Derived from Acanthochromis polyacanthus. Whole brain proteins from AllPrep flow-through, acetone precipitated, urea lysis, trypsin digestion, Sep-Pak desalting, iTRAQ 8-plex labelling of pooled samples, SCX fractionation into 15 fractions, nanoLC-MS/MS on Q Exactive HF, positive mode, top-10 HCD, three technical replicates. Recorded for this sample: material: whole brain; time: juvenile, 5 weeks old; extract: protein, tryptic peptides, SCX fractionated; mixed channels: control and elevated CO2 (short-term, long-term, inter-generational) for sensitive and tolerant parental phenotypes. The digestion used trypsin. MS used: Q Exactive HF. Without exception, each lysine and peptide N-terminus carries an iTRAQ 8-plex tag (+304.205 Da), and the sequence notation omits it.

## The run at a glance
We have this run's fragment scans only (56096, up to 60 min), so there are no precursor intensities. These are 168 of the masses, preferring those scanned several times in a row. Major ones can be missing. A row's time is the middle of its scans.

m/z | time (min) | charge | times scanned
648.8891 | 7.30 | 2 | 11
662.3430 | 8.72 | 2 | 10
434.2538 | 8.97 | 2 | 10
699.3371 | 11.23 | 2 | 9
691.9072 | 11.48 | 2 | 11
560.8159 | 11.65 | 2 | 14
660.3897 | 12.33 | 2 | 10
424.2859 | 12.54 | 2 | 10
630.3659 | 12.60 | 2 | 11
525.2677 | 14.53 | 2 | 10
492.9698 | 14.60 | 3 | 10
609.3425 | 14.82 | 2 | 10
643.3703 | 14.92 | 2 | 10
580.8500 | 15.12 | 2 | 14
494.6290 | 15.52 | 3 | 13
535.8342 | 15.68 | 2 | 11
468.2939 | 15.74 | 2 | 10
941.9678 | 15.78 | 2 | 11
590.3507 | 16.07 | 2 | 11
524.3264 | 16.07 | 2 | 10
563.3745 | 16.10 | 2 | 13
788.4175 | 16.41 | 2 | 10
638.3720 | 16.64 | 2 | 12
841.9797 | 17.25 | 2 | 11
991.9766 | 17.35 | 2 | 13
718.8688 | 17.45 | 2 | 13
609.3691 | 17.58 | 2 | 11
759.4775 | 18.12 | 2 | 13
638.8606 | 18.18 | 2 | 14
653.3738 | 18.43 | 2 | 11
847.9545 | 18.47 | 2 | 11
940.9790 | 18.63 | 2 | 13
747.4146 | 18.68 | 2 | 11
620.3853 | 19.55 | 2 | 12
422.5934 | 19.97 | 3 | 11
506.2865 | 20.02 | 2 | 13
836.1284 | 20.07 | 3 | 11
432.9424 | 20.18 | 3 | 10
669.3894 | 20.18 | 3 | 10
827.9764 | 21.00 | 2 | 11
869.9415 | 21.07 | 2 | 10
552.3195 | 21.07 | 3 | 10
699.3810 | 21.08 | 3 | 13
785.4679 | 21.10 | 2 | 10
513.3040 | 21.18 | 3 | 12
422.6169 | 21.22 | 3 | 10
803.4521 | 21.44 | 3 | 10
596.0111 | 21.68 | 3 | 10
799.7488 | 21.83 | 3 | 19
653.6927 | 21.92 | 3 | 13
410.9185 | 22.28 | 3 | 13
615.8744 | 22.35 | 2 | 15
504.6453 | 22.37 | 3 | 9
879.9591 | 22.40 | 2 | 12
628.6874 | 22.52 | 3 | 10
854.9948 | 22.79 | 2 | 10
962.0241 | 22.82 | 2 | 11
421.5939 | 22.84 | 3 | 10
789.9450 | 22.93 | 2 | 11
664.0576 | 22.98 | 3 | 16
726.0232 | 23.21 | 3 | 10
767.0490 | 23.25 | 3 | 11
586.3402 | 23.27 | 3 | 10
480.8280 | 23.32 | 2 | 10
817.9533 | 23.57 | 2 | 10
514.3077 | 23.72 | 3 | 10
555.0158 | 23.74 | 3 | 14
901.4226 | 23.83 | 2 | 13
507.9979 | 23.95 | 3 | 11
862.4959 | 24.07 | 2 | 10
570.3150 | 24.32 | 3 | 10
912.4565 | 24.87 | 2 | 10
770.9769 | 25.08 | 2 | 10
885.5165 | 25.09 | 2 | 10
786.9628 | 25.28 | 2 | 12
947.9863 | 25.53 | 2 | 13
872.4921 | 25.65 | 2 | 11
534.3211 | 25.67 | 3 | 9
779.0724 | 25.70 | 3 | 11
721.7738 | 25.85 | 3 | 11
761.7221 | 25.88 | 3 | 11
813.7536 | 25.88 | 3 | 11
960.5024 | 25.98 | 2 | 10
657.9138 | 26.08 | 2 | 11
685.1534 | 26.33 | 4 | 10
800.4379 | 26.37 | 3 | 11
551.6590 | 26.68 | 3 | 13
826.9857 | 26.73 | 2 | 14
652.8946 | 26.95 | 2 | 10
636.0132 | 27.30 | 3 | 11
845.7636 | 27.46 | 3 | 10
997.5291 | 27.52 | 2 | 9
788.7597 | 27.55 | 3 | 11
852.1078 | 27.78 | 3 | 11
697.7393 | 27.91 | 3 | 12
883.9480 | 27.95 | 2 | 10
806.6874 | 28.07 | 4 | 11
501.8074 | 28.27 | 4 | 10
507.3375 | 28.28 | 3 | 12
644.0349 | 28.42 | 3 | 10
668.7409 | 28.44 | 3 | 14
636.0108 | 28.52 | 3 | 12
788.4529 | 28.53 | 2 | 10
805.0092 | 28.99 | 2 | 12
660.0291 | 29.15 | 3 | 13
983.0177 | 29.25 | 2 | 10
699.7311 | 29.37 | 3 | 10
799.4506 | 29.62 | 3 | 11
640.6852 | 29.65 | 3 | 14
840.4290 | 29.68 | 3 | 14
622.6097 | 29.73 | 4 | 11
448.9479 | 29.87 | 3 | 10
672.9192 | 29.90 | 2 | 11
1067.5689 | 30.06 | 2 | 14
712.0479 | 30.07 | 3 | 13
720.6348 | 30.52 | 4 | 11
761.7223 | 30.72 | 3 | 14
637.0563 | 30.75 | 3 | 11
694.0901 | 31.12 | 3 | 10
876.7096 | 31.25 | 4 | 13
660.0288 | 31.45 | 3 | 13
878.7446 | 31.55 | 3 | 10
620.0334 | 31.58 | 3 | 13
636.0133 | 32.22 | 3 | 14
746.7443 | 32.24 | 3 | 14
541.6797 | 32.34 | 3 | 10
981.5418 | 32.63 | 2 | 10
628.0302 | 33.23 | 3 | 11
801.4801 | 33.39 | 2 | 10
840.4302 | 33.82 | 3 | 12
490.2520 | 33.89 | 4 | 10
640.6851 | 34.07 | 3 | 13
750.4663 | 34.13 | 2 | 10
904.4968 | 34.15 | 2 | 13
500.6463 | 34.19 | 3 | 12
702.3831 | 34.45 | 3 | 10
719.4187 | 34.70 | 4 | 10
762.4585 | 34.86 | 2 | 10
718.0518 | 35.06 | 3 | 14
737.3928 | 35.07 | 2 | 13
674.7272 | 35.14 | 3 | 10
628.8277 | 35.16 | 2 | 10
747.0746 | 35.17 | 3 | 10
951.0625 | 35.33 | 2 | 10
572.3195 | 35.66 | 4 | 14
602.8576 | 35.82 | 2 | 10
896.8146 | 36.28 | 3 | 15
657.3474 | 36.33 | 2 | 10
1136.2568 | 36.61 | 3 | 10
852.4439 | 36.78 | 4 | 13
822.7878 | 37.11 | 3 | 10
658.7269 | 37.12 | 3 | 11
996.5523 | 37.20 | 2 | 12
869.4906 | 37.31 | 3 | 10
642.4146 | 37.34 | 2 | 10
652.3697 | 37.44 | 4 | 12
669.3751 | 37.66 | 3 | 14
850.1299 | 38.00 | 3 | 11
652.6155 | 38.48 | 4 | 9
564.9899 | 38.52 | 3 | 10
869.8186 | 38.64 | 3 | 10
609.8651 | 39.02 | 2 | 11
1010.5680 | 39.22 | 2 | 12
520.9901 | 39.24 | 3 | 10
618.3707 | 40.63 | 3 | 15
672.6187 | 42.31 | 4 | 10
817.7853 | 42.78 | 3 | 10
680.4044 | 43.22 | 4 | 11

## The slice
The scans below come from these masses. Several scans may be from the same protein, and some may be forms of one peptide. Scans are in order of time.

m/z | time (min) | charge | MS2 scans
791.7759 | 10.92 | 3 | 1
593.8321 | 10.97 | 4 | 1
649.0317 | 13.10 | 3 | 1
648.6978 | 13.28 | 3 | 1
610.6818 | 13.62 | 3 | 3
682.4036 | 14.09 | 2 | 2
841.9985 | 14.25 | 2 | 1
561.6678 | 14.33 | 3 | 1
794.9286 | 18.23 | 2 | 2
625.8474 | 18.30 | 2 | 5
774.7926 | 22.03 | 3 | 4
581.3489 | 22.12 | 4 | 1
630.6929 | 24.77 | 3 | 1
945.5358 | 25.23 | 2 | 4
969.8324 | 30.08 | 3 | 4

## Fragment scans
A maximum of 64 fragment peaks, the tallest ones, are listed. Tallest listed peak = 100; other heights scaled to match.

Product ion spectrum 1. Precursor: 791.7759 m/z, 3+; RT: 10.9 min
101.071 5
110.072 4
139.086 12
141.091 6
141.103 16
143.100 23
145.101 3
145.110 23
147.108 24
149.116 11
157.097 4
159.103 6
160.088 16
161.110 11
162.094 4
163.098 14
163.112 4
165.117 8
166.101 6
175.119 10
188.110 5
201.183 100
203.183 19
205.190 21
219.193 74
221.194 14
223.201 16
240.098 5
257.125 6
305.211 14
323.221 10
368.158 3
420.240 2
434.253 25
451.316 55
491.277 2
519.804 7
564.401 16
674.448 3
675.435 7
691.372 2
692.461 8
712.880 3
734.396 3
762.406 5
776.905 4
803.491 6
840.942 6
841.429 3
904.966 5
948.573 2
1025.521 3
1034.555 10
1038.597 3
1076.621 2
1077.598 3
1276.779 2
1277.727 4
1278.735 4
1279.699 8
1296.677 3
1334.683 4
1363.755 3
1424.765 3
Interpretation: EGKDEEQQQQIK selected as M+1 - 99%
From: Internexin neuronal intermediate filament protein, alpha b (A0A3Q1F529)
Fragment ions:
451.316  y1
564.401  y2
692.461  y3
948.573  y5
1076.621  y6
434.253  b1
491.277  b2
1038.597  b4
519.804  b4++
1296.677  b6
1424.765  b7
712.880  b7++
776.905  b8++
840.942  b9++
904.966  b10++
674.448  y3-H2O
675.435  y3-NH3
803.491  y4-NH3
734.396  internal GKDE
101.071  imm. Q
305.211  intact tag

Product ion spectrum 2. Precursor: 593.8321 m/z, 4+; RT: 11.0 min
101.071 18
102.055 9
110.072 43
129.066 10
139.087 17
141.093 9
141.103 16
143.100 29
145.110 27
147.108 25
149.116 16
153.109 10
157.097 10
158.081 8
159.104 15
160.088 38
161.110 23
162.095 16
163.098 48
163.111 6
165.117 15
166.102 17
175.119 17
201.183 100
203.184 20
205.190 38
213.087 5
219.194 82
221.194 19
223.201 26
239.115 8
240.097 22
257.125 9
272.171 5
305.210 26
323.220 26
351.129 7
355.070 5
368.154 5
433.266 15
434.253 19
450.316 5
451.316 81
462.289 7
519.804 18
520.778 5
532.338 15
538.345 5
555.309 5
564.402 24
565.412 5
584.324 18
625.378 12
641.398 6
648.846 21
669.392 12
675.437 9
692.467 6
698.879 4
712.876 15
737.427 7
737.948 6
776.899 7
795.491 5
Interpretation: EGKDEEQQQQIK - 99%
From: Internexin neuronal intermediate filament protein, alpha b (A0A3Q1F529)
Fragment ions:
451.316  y1
564.402  y2
434.253  b1
462.289  b3++
519.804  b4++
584.324  b5++
648.846  b6++
712.876  b7++
776.899  b8++
675.437  y3-NH3
101.071  imm. Q
102.055  imm. E
305.210  intact tag

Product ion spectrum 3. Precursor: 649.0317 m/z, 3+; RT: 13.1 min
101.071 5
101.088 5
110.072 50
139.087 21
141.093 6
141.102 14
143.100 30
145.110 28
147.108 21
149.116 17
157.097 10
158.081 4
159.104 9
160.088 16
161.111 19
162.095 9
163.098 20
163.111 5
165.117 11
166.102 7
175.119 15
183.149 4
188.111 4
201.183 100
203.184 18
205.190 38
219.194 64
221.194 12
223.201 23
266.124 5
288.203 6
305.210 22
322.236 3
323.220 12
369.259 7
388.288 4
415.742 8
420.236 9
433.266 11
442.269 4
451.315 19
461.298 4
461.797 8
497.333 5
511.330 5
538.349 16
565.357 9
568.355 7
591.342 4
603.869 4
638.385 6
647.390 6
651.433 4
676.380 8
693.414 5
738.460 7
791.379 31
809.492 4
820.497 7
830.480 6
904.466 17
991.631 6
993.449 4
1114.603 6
Interpretation: QQDDIPIHQKN selected as M+1 - 75%; alternatively another sequence or form - 25%
From: Internexin neuronal intermediate filament protein, alpha b (A0A3Q1F529), if the peptide is right
Fragment ions:
565.357  y2
693.414  y3
830.480  y4
415.742  y4++
433.266  b1
791.379  b4
904.466  b5
1114.603  b7
676.380  y3-NH3
101.071  imm. Q
110.072  imm. H
305.210  intact tag

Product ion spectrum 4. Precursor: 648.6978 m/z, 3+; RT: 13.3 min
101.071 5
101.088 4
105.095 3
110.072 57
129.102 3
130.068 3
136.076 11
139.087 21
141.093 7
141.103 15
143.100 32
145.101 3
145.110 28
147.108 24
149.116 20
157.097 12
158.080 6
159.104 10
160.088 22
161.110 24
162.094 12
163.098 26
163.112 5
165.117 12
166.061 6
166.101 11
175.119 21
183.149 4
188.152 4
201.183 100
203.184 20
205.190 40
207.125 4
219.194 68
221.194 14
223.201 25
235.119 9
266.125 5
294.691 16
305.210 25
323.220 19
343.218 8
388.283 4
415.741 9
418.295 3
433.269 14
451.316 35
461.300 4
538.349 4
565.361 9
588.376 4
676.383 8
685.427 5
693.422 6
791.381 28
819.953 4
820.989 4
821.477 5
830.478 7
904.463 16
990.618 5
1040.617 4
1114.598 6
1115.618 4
Interpretation: QQDDIPIHQKN - 99%
From: Internexin neuronal intermediate filament protein, alpha b (A0A3Q1F529)
Fragment ions:
565.361  y2
693.422  y3
830.478  y4
415.741  y4++
1040.617  y6
433.269  b1
791.381  b4
904.463  b5
1114.598  b7
676.383  y3-NH3
101.071  imm. Q
110.072  imm. H
305.210  intact tag

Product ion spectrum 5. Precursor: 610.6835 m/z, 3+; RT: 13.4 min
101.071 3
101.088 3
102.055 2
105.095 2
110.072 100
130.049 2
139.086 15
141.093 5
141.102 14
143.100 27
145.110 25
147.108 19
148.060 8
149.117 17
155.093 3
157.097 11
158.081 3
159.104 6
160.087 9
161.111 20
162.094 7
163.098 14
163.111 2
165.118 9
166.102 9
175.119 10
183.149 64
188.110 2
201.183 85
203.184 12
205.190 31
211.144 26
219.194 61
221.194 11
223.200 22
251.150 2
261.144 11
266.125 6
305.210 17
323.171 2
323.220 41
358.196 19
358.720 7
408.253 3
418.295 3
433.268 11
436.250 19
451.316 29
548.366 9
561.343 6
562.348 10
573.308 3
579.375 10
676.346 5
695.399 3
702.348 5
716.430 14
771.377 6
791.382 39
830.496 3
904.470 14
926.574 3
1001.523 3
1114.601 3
Compared with scan 4, the neutral mass is about 114.04 Da lighter. Shared peaks include that scan's b1, b4, b5 and b7. Moved by the same mass, divided by the ion's charge: scan 4's y2 to 451.316 (y1 here), y3 to 579.375 (y2 here), y4 to 716.430 (y3 here), y4++ to 358.720 (y3++ here), y6 to 926.574 (y5 here).
Interpretation: QQDDIPIHQK - 99%
From: Internexin neuronal intermediate filament protein, alpha b (A0A3Q1F529)
Fragment ions:
451.316  y1
579.375  y2
716.430  y3
358.720  y3++
926.574  y5
433.268  b1
676.346  b3
791.382  b4
904.470  b5
1001.523  b6
1114.601  b7
562.348  y2-NH3
101.071  imm. Q
110.072  imm. H
305.210  intact tag

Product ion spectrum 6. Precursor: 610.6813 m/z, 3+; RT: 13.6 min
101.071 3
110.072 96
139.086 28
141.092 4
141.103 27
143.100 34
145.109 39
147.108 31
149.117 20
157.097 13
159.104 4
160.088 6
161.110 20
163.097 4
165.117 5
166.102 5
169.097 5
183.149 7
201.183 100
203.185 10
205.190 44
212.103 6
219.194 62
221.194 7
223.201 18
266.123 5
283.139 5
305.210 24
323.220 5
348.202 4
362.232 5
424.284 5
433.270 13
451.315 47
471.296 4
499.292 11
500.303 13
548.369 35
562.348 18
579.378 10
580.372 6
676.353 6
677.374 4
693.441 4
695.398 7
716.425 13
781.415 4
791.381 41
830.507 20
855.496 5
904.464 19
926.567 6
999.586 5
The same precursor as scan 5 and at about the same time. Recurring here: scan 5's b1, b3, b4, b5, y1, y2, y3 and y5.
Interpretation: QQDDIPIHQK - 99%
From: Internexin neuronal intermediate filament protein, alpha b (A0A3Q1F529)
Fragment ions:
451.315  y1
579.378  y2
716.425  y3
926.567  y5
433.270  b1
676.353  b3
791.381  b4
904.464  b5
562.348  y2-NH3
348.202  internal PIH
101.071  imm. Q
110.072  imm. H
305.210  intact tag

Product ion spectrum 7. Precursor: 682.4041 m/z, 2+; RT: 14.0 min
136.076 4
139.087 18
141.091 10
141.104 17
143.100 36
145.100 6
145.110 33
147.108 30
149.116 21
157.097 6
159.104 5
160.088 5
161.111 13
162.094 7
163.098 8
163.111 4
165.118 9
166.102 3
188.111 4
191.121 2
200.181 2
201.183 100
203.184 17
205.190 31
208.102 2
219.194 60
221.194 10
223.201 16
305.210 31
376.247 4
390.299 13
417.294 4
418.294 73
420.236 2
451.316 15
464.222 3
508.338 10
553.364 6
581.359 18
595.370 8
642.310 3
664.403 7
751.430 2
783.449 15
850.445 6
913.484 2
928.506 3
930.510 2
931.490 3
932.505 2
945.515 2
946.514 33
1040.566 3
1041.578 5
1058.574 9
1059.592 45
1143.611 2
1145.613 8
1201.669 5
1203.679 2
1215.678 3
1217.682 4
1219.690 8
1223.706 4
Interpretation: IYTSSGK - 99%
From: Internexin neuronal intermediate filament protein, alpha b (A0A3Q1F529)
Fragment ions:
451.316  y1
508.338  y2
595.370  y3
783.449  y5
946.514  y6
418.294  b1
581.359  b2
913.484  b6
928.506  y6-H2O
751.430  b4-H2O
390.299  a1
553.364  a2
136.076  imm. Y
305.210  intact tag

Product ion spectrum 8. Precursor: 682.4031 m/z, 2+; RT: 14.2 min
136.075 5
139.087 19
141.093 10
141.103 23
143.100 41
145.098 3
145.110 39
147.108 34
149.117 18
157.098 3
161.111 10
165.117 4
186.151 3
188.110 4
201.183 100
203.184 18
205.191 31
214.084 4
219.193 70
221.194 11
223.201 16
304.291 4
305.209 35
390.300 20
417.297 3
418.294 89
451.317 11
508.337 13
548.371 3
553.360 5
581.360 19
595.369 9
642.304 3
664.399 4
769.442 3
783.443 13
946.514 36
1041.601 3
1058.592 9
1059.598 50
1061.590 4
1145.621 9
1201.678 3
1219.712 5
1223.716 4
The same precursor as scan 7 and at about the same time. Shared peaks include scan 7's b1, b2, y1, y2, y3, y5 and y6.
Interpretation: IYTSSGK - 99%
From: Internexin neuronal intermediate filament protein, alpha b (A0A3Q1F529)
Fragment ions:
451.317  y1
508.337  y2
595.369  y3
783.443  y5
946.514  y6
418.294  b1
581.360  b2
769.442  b4
664.399  b3-H2O
390.300  a1
553.360  a2
136.075  imm. Y
305.209  intact tag

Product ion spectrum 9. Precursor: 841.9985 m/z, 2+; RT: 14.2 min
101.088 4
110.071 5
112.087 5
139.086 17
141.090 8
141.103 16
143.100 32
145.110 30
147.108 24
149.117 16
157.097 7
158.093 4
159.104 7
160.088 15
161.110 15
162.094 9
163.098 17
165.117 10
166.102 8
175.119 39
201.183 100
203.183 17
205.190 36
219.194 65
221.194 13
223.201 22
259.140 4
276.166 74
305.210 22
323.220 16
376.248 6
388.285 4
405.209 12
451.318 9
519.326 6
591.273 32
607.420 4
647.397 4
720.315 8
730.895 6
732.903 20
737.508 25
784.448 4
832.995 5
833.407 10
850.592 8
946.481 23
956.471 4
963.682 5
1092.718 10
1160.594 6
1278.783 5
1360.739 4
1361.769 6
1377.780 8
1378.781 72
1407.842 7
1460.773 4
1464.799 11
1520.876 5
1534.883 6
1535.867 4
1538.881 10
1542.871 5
Interpretation: KLLEGEETR - 99%
From: Internexin neuronal intermediate filament protein, alpha b (A0A3Q1F529)
Fragment ions:
175.119  y1
276.166  y2
405.209  y3
591.273  y5
720.315  y6
833.407  y7
946.481  y8
737.508  b1
850.592  b2
963.682  b3
1092.718  b4
1278.783  b6
1407.842  b7
158.093  y1-NH3
259.140  y2-NH3
832.995  prec-H2O++
112.087  imm. R-NH3
305.210  intact tag

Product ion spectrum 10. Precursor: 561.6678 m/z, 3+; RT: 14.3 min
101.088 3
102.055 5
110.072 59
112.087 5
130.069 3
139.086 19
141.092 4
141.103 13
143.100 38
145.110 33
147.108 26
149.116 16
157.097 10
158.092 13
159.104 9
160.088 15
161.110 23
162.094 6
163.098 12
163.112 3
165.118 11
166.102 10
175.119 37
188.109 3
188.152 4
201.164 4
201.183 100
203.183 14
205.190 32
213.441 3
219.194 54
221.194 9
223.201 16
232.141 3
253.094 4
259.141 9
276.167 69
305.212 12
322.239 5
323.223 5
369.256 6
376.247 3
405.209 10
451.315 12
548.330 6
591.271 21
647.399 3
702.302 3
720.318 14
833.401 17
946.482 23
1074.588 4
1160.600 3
The same neutral mass as scan 9, at another charge and at about the same time. Recurring here: scan 9's y1, y2, y3, y5, y6, y7 and y8.
Interpretation: KLLEGEETR - 99%
From: Internexin neuronal intermediate filament protein, alpha b (A0A3Q1F529)
Fragment ions:
175.119  y1
276.167  y2
405.209  y3
591.271  y5
720.318  y6
833.401  y7
946.482  y8
369.256  b1++
158.092  y1-NH3
259.141  y2-NH3
702.302  y6-H2O
102.055  imm. E
112.087  imm. R-NH3
305.212  intact tag

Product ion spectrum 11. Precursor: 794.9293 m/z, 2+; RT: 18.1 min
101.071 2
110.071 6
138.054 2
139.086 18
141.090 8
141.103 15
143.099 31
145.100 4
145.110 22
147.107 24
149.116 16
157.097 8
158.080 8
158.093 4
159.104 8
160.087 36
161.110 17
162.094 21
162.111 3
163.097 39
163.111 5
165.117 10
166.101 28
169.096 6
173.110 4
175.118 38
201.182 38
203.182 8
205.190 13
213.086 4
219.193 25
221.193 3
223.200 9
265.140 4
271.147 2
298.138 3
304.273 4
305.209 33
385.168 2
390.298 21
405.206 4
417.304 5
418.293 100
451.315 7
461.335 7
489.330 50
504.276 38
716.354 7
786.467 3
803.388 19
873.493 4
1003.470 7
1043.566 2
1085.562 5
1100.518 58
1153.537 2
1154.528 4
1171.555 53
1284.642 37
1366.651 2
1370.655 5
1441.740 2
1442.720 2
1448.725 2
Interpretation: IAPAESPDVTER - 99%
From: Insulin-like growth factor 2 mRNA binding protein 2a (A0A3Q1EGY5)
Fragment ions:
175.118  y1
405.206  y3
504.276  y4
716.354  y6
803.388  y7
1003.470  y9
1100.518  y10
1171.555  y11
418.293  b1
489.330  b2
786.467  b5
873.493  b6
1085.562  b8
158.093  y1-NH3
1153.537  y11-H2O
1154.528  y11-NH3
390.298  a1
461.335  a2
141.103  internal AP-CO
169.096  internal AP
213.086  internal PD
298.138  internal PAE
385.168  internal PAES
305.209  intact tag

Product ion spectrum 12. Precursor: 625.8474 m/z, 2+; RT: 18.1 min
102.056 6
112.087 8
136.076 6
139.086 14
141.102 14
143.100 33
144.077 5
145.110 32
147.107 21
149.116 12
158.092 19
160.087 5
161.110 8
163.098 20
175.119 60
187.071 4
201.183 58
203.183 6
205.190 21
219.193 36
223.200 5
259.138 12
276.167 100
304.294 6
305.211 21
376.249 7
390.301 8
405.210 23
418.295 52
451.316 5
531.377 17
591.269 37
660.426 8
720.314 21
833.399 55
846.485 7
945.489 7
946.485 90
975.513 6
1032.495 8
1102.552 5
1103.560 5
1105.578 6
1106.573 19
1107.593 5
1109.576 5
Against scan 10, the neutral mass is about 432.30 Da lighter. Recurring here: that scan's y1, y2, y3, y5, y6 and y7.
Interpretation: LLEGEETR - 99%
From: Internexin neuronal intermediate filament protein, alpha b (A0A3Q1F529)
Fragment ions:
175.119  y1
276.167  y2
405.210  y3
591.269  y5
720.314  y6
833.399  y7
418.295  b1
531.377  b2
660.426  b3
846.485  b5
975.513  b6
158.092  y1-NH3
259.138  y2-NH3
390.301  a1
187.071  internal EG
102.056  imm. E
112.087  imm. R-NH3
305.211  intact tag

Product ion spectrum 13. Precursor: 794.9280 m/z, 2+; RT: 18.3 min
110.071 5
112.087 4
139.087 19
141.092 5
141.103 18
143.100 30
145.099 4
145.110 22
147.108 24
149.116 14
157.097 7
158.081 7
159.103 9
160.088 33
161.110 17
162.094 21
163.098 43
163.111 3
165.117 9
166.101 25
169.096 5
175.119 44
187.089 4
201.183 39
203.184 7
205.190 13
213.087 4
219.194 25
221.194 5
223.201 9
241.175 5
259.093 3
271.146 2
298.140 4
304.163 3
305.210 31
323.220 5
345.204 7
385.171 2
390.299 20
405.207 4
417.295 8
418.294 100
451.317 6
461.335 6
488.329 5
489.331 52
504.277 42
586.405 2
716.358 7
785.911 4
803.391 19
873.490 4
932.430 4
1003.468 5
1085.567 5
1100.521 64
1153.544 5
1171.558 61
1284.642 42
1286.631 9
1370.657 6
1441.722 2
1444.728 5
Same precursor as scan 11 and at about the same time. Recurring here: that scan's y1, y3, y4, y6, y7, y9, y10 and y11.
Interpretation: IAPAESPDVTER - 99%
From: Insulin-like growth factor 2 mRNA binding protein 2a (A0A3Q1EGY5)
Fragment ions:
175.119  y1
304.163  y2
405.207  y3
504.277  y4
716.358  y6
803.391  y7
932.430  y8
1003.468  y9
1100.521  y10
1171.558  y11
418.294  b1
489.331  b2
873.490  b6
1085.567  b8
1153.544  y11-H2O
390.299  a1
461.335  a2
785.911  prec-H2O++
141.103  internal AP-CO
169.096  internal AP
213.087  internal PD
298.140  internal PAE
385.171  internal PAES
112.087  imm. R-NH3
305.210  intact tag

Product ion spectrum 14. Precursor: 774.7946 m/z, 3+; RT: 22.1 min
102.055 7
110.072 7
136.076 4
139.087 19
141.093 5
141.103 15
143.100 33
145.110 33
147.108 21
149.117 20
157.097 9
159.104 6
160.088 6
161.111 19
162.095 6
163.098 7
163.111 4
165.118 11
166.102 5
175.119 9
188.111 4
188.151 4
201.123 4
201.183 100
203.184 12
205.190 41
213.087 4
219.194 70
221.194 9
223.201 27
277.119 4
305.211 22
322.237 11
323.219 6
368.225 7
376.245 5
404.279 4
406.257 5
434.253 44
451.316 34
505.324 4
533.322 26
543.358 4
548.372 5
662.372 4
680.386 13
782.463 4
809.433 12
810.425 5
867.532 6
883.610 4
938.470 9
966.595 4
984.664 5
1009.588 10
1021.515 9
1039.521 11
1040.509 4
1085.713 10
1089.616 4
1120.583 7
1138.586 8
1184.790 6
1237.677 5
Interpretation: EVFEETVVTTKK - 99%
From: Internexin neuronal intermediate filament protein, alpha b (A0A3Q1F529)
Fragment ions:
451.316  y1
883.610  y2
984.664  y3
1085.713  y4
543.358  y4++
1184.790  y5
434.253  b1
533.322  b2
680.386  b3
809.433  b4
938.470  b5
1039.521  b6
1138.586  b7
662.372  b3-H2O
1021.515  b6-H2O
1120.583  b7-H2O
406.257  a1
505.324  a2
102.055  imm. E
305.211  intact tag

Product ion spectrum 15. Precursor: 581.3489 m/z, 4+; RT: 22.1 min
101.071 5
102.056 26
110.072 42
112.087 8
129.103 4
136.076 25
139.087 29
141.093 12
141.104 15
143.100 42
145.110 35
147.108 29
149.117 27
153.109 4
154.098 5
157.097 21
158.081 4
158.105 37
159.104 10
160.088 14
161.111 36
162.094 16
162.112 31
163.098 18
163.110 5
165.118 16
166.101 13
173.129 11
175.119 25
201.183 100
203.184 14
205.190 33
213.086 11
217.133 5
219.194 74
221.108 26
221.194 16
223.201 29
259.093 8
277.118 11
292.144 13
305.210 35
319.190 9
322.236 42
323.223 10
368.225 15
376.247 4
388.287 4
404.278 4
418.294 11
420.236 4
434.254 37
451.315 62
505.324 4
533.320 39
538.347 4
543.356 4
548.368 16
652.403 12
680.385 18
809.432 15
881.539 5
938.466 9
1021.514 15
Same neutral mass as scan 14, at another charge and at about the same time. Shared peaks include scan 14's b1, b2, b3, b4, b5, y1 and y4++.
Interpretation: EVFEETVVTTKK - 99%
From: Internexin neuronal intermediate filament protein, alpha b (A0A3Q1F529)
Fragment ions:
451.315  y1
543.356  y4++
505.324  y8+++
434.254  b1
533.320  b2
680.385  b3
809.432  b4
938.466  b5
1021.514  b6-H2O
652.403  a3
102.056  imm. E
305.210  intact tag

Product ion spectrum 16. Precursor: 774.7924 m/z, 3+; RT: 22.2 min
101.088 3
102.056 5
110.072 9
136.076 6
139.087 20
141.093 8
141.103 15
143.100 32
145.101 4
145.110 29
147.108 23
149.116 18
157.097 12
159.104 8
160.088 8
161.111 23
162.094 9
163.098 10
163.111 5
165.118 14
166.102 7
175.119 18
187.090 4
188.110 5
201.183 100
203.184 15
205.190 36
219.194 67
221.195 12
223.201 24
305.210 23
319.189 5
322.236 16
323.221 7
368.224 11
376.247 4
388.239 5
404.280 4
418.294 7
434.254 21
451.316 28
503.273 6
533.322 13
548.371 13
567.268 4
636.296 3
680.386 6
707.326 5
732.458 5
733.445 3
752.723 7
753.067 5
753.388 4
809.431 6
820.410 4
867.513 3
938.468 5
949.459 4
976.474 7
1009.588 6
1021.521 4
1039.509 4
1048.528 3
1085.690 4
The same precursor as scan 14 and at about the same time. Recurring here: scan 14's b1, b2, b3, b4, b5 and y1.
Interpretation: EVFEETVVTTKK - 90%
From: Internexin neuronal intermediate filament protein, alpha b (A0A3Q1F529)
Fragment ions:
451.316  y1
434.254  b1
533.322  b2
680.386  b3
809.431  b4
938.468  b5
102.056  imm. E
305.210  intact tag

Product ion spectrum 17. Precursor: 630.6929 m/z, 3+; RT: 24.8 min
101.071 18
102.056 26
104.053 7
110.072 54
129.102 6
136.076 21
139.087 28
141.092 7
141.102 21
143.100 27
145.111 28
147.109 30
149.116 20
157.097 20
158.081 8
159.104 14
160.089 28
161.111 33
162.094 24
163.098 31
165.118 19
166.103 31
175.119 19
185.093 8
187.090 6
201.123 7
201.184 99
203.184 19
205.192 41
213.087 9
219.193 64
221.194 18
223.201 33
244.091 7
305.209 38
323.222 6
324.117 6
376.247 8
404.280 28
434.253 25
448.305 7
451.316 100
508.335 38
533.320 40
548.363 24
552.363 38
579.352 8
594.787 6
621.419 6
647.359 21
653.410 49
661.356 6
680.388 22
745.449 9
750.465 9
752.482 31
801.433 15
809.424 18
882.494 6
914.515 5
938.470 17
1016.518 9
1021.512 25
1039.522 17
Compared with scan 16, this peptide measures about 432.30 Da lighter. Shared peaks include that scan's b1, b2, b3, b4, b5 and y1.
Interpretation: EVFEETVVTTK - 99%
From: Internexin neuronal intermediate filament protein, alpha b (A0A3Q1F529)
Fragment ions:
451.316  y1
552.363  y2
653.410  y3
752.482  y4
434.253  b1
533.320  b2
680.388  b3
809.424  b4
938.470  b5
1039.522  b6
1021.512  b6-H2O
102.056  imm. E
305.209  intact tag

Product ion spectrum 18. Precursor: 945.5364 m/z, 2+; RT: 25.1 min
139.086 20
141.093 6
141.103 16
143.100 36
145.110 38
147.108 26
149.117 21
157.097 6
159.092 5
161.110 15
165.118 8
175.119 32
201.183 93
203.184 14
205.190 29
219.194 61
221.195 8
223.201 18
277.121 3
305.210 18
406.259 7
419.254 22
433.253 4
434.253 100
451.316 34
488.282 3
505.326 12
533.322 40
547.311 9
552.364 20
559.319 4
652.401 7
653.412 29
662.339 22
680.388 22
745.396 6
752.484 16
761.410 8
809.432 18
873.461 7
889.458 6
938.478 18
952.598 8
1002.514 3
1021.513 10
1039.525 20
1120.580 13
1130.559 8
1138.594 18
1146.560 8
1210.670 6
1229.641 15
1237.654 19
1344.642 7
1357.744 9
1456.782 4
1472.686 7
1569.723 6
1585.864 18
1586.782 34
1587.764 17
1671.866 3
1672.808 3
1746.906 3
The same neutral mass as scan 17, in a different charge state and at about the same time. The peaks in common include that scan's b3, b4, b5, b6, y1, y2, y3 and y4.
Interpretation: EVFEETVVTTK - 99%
From: Internexin neuronal intermediate filament protein, alpha b (A0A3Q1F529)
Fragment ions:
451.316  y1
552.364  y2
653.412  y3
752.484  y4
952.598  y6
1210.670  y8
1357.744  y9
434.253  b1
533.322  b2
680.388  b3
809.432  b4
938.478  b5
1039.525  b6
1138.594  b7
1237.654  b8
1021.513  b6-H2O
1120.580  b7-H2O
406.259  a1
505.326  a2
652.401  a3
305.210  intact tag
Looks chimeric with: NQDVQEQWAALER, 2+, precursor 945.98. Ions: y1 175.119, y4 488.282, b2 547.311, y5 559.319, b3 662.339, y6 745.396, b4 761.410, y9 1130.559, b7 1146.560, y11 1344.642

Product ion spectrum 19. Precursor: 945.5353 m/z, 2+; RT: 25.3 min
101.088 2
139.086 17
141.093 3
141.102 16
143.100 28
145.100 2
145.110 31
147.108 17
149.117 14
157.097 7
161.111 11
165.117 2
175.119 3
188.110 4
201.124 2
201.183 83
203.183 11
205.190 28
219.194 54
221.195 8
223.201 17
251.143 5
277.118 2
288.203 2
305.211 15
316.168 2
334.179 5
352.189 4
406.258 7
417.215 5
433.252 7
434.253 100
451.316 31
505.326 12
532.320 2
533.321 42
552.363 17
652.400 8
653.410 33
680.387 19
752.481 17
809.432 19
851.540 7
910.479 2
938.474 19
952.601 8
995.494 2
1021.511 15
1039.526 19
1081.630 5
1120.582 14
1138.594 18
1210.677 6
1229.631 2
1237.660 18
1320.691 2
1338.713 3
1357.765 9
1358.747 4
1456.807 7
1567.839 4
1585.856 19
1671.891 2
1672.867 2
The same neutral mass as scan 17, at another charge. Recurring here: that scan's b3, b4, b5, b6, y1, y2, y3 and y4.
Interpretation: EVFEETVVTTK - 99%
From: Internexin neuronal intermediate filament protein, alpha b (A0A3Q1F529)
Fragment ions:
451.316  y1
552.363  y2
653.410  y3
752.481  y4
851.540  y5
952.601  y6
1081.630  y7
1210.677  y8
1357.765  y9
1456.807  y10
434.253  b1
533.321  b2
680.387  b3
809.432  b4
938.474  b5
1039.526  b6
1138.594  b7
1237.660  b8
1338.713  b9
532.320  y7-H2O++
1021.511  b6-H2O
1120.582  b7-H2O
1320.691  b9-H2O
406.258  a1
505.326  a2
652.400  a3
910.479  a5
201.124  internal TV
277.118  internal FE
305.211  intact tag

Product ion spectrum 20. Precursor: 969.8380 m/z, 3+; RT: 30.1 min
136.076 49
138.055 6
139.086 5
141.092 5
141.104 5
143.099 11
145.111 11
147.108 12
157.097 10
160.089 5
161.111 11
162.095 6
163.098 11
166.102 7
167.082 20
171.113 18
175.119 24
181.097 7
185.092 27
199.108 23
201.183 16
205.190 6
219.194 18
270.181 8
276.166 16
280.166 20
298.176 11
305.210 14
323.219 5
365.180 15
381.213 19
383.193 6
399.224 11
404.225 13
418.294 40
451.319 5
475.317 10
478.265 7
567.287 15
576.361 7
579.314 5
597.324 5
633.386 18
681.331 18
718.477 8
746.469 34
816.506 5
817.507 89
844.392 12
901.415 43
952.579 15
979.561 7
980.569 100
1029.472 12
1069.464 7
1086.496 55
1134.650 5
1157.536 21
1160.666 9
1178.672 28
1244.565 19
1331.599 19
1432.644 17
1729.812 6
Interpretation: IGTGLAYPTPSITSSAGQGYNYQTR - 90%
From: Internexin neuronal intermediate filament protein, alpha b (A0A3Q1F529)
Fragment ions:
175.119  y1
276.166  y2
404.225  y3
567.287  y4
681.331  y5
844.392  y6
901.415  y7
1029.472  y8
1086.496  y9
1157.536  y10
1244.565  y11
1331.599  y12
1432.644  y13
1729.812  y16
418.294  b1
475.317  b2
576.361  b3
633.386  b4
746.469  b5
817.507  b6
980.569  b7
1178.672  b9
1069.464  y9-NH3
1160.666  b9-H2O
718.477  a5
952.579  a7
157.097  internal PS-CO
167.082  internal PS-H2O
171.113  internal GL
181.097  internal PT-H2O
185.092  internal PS
199.108  internal PT
280.166  internal PSI-H2O
298.176  internal PSI
383.193  internal PTPS
399.224  internal TPSI
597.324  internal PTPSIT
136.076  imm. Y
305.210  intact tag

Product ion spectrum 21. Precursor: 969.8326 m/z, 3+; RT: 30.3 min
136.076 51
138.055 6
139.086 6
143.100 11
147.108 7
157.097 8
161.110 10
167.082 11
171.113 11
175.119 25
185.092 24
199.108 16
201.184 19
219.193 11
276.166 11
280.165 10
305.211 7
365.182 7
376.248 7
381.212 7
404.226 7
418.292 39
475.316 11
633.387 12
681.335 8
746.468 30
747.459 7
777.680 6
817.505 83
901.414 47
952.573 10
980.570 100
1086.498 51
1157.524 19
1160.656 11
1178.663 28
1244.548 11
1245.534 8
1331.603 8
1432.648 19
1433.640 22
The same precursor as scan 20 and at about the same time. Recurring here: scan 20's y3, y5, y7, y9, y10, y11, y12 and y13.
Interpretation: IGTGLAYPTPSITSSAGQGYNYQTR - 99%
From: Internexin neuronal intermediate filament protein, alpha b (A0A3Q1F529)
Fragment ions:
175.119  y1
276.166  y2
404.226  y3
681.335  y5
901.414  y7
1086.498  y9
1157.524  y10
1244.548  y11
1331.603  y12
1432.648  y13
418.292  b1
475.316  b2
633.387  b4
746.468  b5
817.505  b6
980.570  b7
1178.663  b9
1160.656  b9-H2O
952.573  a7
157.097  internal PS-CO
167.082  internal PS-H2O
171.113  internal GL
185.092  internal PS
199.108  internal PT
136.076  imm. Y
305.211  intact tag
1433.640  y13 13C

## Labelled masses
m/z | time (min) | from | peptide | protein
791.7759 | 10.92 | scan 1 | EGKDEEQQQQIK selected as M+1 | Internexin neuronal intermediate filament protein, alpha b (A0A3Q1F529)
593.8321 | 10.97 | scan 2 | EGKDEEQQQQIK | Internexin neuronal intermediate filament protein, alpha b (A0A3Q1F529)
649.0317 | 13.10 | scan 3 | QQDDIPIHQKN selected as M+1 (uncertain) | Internexin neuronal intermediate filament protein, alpha b (A0A3Q1F529), if the peptide is right
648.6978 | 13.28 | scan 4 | QQDDIPIHQKN | Internexin neuronal intermediate filament protein, alpha b (A0A3Q1F529)
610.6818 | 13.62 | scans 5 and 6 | QQDDIPIHQK | Internexin neuronal intermediate filament protein, alpha b (A0A3Q1F529)
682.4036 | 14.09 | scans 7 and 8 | IYTSSGK | Internexin neuronal intermediate filament protein, alpha b (A0A3Q1F529)
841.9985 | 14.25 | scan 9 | KLLEGEETR | Internexin neuronal intermediate filament protein, alpha b (A0A3Q1F529)
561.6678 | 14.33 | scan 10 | KLLEGEETR | Internexin neuronal intermediate filament protein, alpha b (A0A3Q1F529)
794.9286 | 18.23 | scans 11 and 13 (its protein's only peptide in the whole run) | IAPAESPDVTER | Insulin-like growth factor 2 mRNA binding protein 2a (A0A3Q1EGY5) (rests on one peptide)
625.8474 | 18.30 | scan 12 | LLEGEETR | Internexin neuronal intermediate filament protein, alpha b (A0A3Q1F529)
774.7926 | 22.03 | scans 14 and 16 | EVFEETVVTTKK | Internexin neuronal intermediate filament protein, alpha b (A0A3Q1F529)
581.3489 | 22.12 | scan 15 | EVFEETVVTTKK | Internexin neuronal intermediate filament protein, alpha b (A0A3Q1F529)
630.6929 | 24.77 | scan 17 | EVFEETVVTTK | Internexin neuronal intermediate filament protein, alpha b (A0A3Q1F529)
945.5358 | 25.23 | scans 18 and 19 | EVFEETVVTTK | Internexin neuronal intermediate filament protein, alpha b (A0A3Q1F529)
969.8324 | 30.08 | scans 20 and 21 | IGTGLAYPTPSITSSAGQGYNYQTR | Internexin neuronal intermediate filament protein, alpha b (A0A3Q1F529)

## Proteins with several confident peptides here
- Scans 1, 2, 4, 5, 6, 7, 8, 9, 10, 12, 14, 15, 16, 17, 18, 19, 20 and 21: 9 peptides of Internexin neuronal intermediate filament protein, alpha b (A0A3Q1F529). These scans cover residues 392-432, 437-448, 457-468 and 472-482 of its 482 residues. Scan 3 may belong here too.